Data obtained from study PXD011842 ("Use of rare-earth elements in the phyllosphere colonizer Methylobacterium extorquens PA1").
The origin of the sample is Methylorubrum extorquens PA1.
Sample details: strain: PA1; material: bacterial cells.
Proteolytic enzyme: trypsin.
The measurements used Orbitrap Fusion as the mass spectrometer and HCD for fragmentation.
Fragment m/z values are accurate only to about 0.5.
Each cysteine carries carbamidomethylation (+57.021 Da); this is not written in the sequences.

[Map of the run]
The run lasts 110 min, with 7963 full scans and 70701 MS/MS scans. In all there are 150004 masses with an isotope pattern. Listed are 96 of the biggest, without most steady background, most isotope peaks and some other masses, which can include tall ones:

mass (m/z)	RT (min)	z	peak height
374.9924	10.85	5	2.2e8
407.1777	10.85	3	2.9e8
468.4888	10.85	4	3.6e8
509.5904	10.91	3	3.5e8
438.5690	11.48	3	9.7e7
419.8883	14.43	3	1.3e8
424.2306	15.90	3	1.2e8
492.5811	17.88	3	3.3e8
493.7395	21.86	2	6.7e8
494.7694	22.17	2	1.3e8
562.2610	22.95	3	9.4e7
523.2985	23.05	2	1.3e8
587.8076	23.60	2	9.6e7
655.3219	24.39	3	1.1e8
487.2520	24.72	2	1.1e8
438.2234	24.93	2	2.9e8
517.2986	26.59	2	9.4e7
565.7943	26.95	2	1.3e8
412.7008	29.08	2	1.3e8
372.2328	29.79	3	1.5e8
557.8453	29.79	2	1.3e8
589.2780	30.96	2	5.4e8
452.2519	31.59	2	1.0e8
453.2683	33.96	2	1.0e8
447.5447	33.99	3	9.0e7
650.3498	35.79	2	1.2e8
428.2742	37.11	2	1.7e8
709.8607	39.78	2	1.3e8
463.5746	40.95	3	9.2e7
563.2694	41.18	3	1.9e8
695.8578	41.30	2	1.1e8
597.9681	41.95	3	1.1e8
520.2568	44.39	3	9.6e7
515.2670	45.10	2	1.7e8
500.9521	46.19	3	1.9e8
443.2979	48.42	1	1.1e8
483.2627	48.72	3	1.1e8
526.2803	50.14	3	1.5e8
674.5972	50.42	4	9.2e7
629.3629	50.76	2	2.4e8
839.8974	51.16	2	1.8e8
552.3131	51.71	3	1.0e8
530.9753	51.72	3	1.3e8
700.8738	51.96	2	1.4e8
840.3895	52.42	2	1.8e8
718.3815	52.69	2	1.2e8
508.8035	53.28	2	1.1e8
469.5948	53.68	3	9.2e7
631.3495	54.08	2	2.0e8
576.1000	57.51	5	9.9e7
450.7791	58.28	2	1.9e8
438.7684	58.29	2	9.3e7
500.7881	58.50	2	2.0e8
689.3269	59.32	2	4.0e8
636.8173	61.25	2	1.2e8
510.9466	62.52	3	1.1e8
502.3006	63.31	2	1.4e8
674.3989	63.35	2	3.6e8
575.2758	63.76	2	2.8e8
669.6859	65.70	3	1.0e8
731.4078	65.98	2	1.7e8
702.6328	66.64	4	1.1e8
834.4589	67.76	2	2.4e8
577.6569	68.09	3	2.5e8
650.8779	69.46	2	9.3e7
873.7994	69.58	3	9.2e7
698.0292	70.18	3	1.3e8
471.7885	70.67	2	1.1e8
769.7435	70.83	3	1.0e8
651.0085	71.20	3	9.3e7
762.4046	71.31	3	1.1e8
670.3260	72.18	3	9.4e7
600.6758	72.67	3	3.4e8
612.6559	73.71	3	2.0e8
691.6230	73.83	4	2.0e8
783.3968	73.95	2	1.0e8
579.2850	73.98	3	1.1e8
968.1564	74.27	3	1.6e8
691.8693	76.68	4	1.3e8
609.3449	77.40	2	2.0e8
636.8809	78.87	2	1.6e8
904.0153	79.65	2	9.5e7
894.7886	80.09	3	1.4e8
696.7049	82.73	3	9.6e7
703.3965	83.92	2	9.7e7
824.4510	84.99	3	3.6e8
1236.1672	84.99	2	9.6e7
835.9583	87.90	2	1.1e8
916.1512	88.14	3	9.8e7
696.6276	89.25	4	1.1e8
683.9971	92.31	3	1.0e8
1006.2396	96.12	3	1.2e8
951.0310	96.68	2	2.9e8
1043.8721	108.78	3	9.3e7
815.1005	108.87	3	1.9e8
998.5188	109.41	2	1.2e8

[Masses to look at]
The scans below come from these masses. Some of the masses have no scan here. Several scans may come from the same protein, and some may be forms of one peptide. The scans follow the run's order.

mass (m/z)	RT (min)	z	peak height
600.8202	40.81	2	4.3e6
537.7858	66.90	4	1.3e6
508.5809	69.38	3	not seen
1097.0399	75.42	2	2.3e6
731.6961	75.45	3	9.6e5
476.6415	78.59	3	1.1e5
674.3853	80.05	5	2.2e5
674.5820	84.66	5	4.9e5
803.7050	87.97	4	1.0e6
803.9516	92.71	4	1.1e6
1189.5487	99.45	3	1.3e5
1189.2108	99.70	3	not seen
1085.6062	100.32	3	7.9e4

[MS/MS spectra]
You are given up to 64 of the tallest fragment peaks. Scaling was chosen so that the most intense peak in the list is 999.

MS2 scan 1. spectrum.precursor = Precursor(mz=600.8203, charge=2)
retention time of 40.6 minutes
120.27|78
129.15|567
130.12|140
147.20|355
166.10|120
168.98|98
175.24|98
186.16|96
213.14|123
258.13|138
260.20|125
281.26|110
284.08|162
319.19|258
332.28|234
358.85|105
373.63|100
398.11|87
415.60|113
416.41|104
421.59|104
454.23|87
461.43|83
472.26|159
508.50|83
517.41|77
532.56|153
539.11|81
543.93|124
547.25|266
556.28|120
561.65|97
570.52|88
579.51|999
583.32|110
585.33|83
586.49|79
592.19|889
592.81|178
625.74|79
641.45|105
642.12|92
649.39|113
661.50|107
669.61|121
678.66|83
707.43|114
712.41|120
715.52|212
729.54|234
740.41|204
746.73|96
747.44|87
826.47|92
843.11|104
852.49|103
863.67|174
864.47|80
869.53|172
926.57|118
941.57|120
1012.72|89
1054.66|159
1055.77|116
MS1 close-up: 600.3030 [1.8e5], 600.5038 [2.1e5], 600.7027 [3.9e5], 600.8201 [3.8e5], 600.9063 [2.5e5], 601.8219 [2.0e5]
First choice: no peptide assigned

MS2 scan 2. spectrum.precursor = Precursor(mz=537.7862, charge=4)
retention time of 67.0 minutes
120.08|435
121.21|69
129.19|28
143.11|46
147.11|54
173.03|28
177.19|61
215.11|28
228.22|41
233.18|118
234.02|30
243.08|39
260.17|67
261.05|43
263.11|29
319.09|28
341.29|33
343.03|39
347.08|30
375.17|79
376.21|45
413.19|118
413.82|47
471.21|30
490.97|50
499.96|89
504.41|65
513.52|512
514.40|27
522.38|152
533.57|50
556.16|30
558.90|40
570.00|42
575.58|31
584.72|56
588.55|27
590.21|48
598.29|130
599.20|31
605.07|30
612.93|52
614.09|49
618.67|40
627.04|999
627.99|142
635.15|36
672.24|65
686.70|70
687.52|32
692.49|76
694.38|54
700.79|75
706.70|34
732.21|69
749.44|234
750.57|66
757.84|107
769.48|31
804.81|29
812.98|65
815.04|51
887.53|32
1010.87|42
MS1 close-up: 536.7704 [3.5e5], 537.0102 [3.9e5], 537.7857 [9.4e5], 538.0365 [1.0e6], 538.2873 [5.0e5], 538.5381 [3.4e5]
First choice: ATRRPGADAEIGGFGGLFDLK
ID confidence: 99%
Protein: Phosphoribosylformylglycinamidine cyclo-ligase (purM, A0AAX3WL74, Methylorubrum extorquens)
Interpreted peaks:
- y1 +K, 147.11
- y2 +L, 260.17
- y4 +FD, 522.38
- y7 +GGL, 749.44
- b2 +AT, 173.03
- b8++, 413.19
- b10++ +AE, 513.52
- b11++ +I, 570.00
- b12++ +G, 598.29
- b16++, 757.84
- b18++ +LF, 887.53
- y12++ or b13++, 627.04
- Imm-F, 120.08
- y7 13C, 750.57

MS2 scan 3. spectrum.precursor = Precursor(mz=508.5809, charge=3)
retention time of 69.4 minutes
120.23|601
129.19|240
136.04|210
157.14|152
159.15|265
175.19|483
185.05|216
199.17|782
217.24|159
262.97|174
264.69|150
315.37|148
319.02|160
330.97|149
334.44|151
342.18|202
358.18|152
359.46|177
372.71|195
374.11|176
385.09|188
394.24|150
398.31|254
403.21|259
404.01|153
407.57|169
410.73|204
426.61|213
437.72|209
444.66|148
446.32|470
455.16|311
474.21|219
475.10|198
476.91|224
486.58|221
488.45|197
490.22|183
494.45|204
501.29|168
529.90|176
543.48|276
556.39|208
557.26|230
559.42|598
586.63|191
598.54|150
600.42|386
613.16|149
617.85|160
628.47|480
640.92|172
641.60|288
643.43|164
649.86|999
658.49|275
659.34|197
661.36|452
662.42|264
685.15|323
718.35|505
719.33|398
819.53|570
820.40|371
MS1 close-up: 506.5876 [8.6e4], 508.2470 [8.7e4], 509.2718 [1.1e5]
First choice: unassigned

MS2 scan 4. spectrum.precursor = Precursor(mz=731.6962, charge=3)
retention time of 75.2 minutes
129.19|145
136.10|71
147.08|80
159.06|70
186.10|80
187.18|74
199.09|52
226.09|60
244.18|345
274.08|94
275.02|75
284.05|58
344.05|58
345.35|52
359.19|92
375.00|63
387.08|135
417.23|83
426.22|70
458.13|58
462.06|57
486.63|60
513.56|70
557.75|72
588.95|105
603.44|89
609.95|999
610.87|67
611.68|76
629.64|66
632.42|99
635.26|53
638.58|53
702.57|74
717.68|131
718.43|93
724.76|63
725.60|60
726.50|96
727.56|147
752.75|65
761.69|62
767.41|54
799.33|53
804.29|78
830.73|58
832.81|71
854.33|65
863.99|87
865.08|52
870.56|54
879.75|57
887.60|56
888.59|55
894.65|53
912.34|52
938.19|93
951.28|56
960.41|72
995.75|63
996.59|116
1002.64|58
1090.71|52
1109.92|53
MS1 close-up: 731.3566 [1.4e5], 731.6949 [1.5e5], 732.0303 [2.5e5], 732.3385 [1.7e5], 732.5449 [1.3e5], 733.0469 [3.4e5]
First choice: ASDIVANAPETEDNYFLVPK
ID confidence: 98%
Protein: Aspartyl/glutamyl-tRNA(Asn/Gln) amidotransferase subunit C (gatC, A9W747, Methylorubrum extorquens)
Interpreted peaks:
- y1 +K, 147.08
- y2 +P, 244.18
- y5 +FLV, 603.44
- y12++, 726.50
- y15++ +ANA, 854.33
- y17++ +IV, 960.41
- b2 +AS, 159.06
- b3 +D, 274.08
- b4 +I, 387.08
- y2-H2O, 226.09
- a4, 359.19
- y12-H2O++ or y12-NH3++, 717.68
- Imm-Y, 136.10

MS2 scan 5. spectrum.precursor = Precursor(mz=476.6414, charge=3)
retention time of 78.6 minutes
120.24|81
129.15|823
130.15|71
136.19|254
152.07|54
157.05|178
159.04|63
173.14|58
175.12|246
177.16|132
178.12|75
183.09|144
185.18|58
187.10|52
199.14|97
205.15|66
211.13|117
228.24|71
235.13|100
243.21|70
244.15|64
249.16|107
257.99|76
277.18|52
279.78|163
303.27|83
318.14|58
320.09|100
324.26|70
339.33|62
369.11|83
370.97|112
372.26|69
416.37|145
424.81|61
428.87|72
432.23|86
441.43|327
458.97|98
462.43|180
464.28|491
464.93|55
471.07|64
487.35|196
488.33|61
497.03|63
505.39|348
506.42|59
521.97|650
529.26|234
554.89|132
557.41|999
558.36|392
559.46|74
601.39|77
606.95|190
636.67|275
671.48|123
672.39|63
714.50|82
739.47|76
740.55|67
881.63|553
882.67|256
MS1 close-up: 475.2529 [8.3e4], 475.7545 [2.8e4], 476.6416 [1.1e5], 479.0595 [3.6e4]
First choice: (carb)-IYVKPLLAALKR
ID confidence: 85%
Protein: Phosphoribosylformylglycinamidine cyclo-ligase (purM, A0AAX3WL74, Methylorubrum extorquens)
Interpreted peaks:
- y1 +R, 175.12
- y2 +K, 303.27
- y3 +L, 416.37
- y4 +A, 487.35
- y5 +A, 558.36
- y5++, 279.78
- y6 +L, 671.48
- y8 +PL, 881.63
- y8++, 441.43
- y9++ +K, 505.39
- y11++ +YV, 636.67
- b2 +(carb)-IY, 320.09
- b4-H2O, 529.26
- b6-H2O, 739.47
- b8-H2O++, 462.43
- a1, 129.15
- b1 or y1-H2O, 157.05
- Imm-Y, 136.19
- y4 13C, 488.33
- y5 13C, 559.46
- y6 13C, 672.39
- y8 13C, 882.67

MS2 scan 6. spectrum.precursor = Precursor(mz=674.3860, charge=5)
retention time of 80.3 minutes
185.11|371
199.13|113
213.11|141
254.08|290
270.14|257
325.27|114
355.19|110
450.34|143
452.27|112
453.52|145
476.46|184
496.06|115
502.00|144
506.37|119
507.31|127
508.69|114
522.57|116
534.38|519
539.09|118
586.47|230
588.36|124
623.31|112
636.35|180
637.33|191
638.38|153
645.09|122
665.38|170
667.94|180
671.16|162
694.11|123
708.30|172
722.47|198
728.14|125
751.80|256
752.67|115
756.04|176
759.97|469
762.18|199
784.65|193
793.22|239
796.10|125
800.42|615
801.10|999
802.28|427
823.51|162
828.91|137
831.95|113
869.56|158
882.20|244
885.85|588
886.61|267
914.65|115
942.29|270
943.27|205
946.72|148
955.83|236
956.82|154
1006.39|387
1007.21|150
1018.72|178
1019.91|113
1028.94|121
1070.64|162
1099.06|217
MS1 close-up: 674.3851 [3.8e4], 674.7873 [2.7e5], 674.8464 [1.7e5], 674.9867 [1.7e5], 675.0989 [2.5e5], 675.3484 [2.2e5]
First choice: GTLLPRPGILPGDVVLGLPSSGVHSNGFSLVRR
ID confidence: 90%
Protein: Phosphoribosylformylglycinamidine cyclo-ligase (purM, A0AAX3WL74, Methylorubrum extorquens)
Interpreted peaks:
- y17++, 885.85
- y18++ +L, 942.29
- b9++, 453.52
- b10 +L, 1018.72
- b14++, 694.11
- b3-H2O, 254.08
- b16++ or y15++, 800.42
- b10 13C, 1019.91

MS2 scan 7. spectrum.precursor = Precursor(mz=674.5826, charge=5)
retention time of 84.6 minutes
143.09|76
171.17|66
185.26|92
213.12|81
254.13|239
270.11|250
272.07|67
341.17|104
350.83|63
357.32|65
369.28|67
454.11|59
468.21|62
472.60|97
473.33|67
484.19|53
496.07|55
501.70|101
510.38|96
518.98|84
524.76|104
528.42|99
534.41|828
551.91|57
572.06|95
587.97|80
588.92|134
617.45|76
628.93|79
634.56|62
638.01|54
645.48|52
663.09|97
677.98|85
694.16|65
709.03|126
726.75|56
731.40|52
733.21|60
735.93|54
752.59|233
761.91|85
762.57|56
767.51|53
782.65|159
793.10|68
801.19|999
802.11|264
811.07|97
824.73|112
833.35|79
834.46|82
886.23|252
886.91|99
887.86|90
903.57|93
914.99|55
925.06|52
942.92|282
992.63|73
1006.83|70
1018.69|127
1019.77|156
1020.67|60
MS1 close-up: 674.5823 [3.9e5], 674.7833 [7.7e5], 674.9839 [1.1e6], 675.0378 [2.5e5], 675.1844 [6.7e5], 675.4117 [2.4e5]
First choice: GTLLPRPGILPGDVVLGLPSSGVHSN(deam)GFSLVRR
ID confidence: 80%
Protein: Phosphoribosylformylglycinamidine cyclo-ligase (purM, A0AAX3WL74, Methylorubrum extorquens), if the peptide is right
Interpreted peaks:
- y7, 834.46
- y9++ +SN(deam), 518.98
- y13++, 709.03
- y14++ +S, 752.59
- y15++ +P, 801.19
- y16+++ +L, 572.06
- y17++ +G, 886.23
- b3 +GTL, 272.07
- b10, 1018.69
- b3-H2O, 254.13
- y18++ or b29+++, 942.92

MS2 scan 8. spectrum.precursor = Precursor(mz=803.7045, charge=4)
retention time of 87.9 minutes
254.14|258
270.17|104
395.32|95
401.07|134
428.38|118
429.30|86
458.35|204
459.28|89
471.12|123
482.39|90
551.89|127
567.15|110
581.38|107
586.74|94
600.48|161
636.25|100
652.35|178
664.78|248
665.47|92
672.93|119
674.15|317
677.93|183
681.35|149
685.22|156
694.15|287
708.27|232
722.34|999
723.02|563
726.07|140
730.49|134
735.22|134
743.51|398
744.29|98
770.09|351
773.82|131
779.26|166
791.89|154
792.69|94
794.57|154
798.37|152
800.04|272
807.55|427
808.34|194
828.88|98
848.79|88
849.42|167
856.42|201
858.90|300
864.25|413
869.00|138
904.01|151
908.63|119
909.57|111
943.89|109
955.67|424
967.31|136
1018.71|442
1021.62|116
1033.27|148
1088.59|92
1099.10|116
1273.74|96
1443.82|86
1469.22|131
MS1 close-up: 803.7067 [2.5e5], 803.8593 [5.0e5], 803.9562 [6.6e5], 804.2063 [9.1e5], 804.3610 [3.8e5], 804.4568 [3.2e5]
First choice: GTLLPRPGILPGDVVLGLPSSGVHSNGFSLVR
ID confidence: 90%
Protein: Phosphoribosylformylglycinamidine cyclo-ligase (purM, A0AAX3WL74, Methylorubrum extorquens)
Interpreted peaks:
- y13++, 674.15
- y14 +P, 1443.82
- y14++, 722.34
- y17++ +LGL, 864.25
- y23+++, 770.09
- b5, 482.39
- b10, 1018.71
- b15++, 743.51
- b16++ +L, 800.04
- b17++ +G, 828.88
- b23++, 1099.10
- b3-H2O, 254.14
- y11++ or b12++, 586.74

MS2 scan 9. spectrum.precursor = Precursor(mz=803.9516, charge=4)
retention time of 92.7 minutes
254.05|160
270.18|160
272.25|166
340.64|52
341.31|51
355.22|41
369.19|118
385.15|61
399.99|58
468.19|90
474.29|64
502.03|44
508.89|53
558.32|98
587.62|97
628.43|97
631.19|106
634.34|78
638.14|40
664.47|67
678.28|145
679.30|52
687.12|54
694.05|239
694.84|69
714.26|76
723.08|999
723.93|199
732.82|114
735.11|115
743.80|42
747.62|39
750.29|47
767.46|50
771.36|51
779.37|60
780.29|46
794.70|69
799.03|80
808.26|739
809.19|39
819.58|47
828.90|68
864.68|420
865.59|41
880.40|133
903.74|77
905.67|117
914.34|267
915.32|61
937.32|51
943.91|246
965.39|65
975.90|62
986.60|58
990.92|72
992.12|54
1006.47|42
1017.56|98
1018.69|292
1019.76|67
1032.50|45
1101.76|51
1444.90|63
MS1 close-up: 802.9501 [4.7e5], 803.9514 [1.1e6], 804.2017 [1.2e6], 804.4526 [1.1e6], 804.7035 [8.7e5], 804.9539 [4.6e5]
Against scan 6, this peptide measures about 155.12 Da lighter. Recurring here: that scan's b10 and b14++. Moved by the same mass, divided by the ion's charge: scan 6's y17++ to 808.26 (y16++ here), y18++ to 864.68 (y17++ here).
First choice: GTLLPRPGILPGDVVLGLPSSGVHSN(deam)GFSLVR
ID confidence: 95%
Protein: Phosphoribosylformylglycinamidine cyclo-ligase (purM, A0AAX3WL74, Methylorubrum extorquens)
Interpreted peaks:
- y4, 474.29
- y6 +GF, 678.28
- y8 +SN(deam), 880.40
- y9 +H, 1017.56
- y12++ +SGV, 631.19
- y14 +PS, 1444.90
- y14++, 723.08
- y16++ +GL, 808.26
- y17++ +L, 864.68
- y18++ +V, 914.34
- y22+++, 732.82
- y28+++, 943.91
- b3 +GTL, 272.25
- b4 +L, 385.15
- b9, 905.67
- b10 +L, 1018.69
- b11++ +P, 558.32
- b14++ +GDV, 694.05
- y3-H2O, 369.19
- y16-H2O++, 799.03
- b3-H2O, 254.05
- b17-H2O++, 819.58
- y6 13C, 679.30
- b10 13C, 1019.76

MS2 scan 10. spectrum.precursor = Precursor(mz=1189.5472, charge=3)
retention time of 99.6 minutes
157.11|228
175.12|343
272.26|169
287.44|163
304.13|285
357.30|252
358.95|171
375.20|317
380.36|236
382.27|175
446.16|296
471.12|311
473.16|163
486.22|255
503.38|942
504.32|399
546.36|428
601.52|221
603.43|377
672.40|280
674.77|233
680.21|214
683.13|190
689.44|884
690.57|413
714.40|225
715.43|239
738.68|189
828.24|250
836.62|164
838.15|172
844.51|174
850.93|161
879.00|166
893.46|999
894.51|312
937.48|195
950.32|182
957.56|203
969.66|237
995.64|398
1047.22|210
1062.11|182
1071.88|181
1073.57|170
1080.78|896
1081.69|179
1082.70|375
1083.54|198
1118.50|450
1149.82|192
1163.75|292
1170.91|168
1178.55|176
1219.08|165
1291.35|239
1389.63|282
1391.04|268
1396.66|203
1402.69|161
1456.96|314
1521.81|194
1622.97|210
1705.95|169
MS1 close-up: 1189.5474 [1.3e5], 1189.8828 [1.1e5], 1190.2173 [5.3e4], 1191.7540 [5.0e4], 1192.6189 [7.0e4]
First choice: QAGCALIGGETAEM(ox)PGLYDGSDYDLAGFSVGAAER selected as M+2
ID confidence: 90%
Protein: Phosphoribosylformylglycinamidine cyclo-ligase (purM, A0AAX3WL74, Methylorubrum extorquens)
Interpreted peaks:
- y1 +R, 175.12
- y2 +E, 304.13
- y3 +A, 375.20
- y4 +A, 446.16
- y5 +G, 503.38
- y7 +SV, 689.44
- y8 +F, 836.62
- y9 +G, 893.46
- y21++, 1080.78
- b6, 601.52
- b7 +I, 714.40
- b10 +GGE, 957.56
- y1-H2O, 157.11
- y5-NH3, 486.22
- y7-NH3, 672.40
- b5-NH3, 471.12
- b20-H2O++, 995.64
- b9 or b17-H2O++, 828.24
- y5 13C, 504.32
- y7 13C, 690.57
- y9 13C, 894.51

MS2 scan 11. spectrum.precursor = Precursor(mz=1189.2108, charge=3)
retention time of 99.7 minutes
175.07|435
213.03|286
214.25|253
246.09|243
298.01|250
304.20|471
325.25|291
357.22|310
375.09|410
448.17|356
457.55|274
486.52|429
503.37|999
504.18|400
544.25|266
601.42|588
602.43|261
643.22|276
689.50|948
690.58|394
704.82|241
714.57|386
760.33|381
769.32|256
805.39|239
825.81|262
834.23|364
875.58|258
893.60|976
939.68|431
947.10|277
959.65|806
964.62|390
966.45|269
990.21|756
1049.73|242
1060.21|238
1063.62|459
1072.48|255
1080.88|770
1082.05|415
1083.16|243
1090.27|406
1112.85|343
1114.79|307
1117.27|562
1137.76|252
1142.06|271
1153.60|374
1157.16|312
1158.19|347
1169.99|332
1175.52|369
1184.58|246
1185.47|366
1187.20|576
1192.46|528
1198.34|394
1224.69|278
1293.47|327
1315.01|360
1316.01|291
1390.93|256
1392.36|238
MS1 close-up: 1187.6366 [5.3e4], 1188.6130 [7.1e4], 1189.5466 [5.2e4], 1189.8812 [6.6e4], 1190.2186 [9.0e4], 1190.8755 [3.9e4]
First choice: QAGCALIGGETAEM(ox)PGLYDGSDYDLAGFSVGAAER selected as M+1
ID confidence: 90%
Protein: Phosphoribosylformylglycinamidine cyclo-ligase (purM, A0AAX3WL74, Methylorubrum extorquens)
Interpreted peaks:
- y1 +R, 175.07
- y2 +E, 304.20
- y3 +A, 375.09
- y5 +GA, 503.37
- y7 +SV, 689.50
- y9 +GF, 893.60
- y10 +A, 964.62
- y18++, 947.10
- y21++ +PGL, 1080.88
- b6, 601.42
- b7 +I, 714.57
- b23++, 1187.20
- y9-H2O, 875.58
- y5 13C, 504.18
- y7 13C, 690.58

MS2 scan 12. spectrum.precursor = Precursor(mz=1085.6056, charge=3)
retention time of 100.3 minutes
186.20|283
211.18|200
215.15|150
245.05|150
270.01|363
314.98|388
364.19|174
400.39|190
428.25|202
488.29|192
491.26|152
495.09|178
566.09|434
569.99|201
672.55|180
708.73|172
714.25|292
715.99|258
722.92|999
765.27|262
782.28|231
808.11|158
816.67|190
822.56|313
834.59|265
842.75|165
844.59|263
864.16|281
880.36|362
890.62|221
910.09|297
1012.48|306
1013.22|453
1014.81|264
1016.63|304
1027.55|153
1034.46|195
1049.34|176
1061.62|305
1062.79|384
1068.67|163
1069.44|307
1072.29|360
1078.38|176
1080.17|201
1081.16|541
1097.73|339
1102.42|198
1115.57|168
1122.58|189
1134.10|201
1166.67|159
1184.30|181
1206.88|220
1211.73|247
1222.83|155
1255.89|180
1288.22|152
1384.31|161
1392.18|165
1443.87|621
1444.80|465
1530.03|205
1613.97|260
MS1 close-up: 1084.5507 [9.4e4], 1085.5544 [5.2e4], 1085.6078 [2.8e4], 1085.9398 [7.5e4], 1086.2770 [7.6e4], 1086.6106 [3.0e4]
First choice: no peptide assigned

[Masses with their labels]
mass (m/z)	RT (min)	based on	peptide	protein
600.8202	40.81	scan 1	unknown	-
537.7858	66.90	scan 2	ATRRPGADAEIGGFGGLFDLK	purM
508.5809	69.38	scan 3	unknown	-
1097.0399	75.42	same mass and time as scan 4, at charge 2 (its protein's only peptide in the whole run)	ASDIVANAPETEDNYFLVPK	gatC (rests on one peptide)
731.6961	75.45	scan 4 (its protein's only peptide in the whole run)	ASDIVANAPETEDNYFLVPK	gatC (rests on one peptide)
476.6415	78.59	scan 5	(carb)-IYVKPLLAALKR	purM
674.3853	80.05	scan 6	GTLLPRPGILPGDVVLGLPSSGVHSNGFSLVRR	purM
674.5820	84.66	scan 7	GTLLPRPGILPGDVVLGLPSSGVHSN(deam)GFSLVRR (uncertain)	purM, if the peptide is right
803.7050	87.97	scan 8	GTLLPRPGILPGDVVLGLPSSGVHSNGFSLVR	purM
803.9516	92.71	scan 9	GTLLPRPGILPGDVVLGLPSSGVHSN(deam)GFSLVR	purM
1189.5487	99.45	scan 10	QAGCALIGGETAEM(ox)PGLYDGSDYDLAGFSVGAAER selected as M+2	purM
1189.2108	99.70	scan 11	QAGCALIGGETAEM(ox)PGLYDGSDYDLAGFSVGAAER selected as M+1	purM
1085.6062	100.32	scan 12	unknown	-

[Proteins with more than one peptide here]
- Scans 2, 5, 6, 8, 9, 10 and 11: 5 peptides of Phosphoribosylformylglycinamidine cyclo-ligase (purM, A0AAX3WL74, Methylorubrum extorquens). These scans cover residues 34-54, 135-202 and 233-244 of its 355 residues. Scan 7 may belong here too.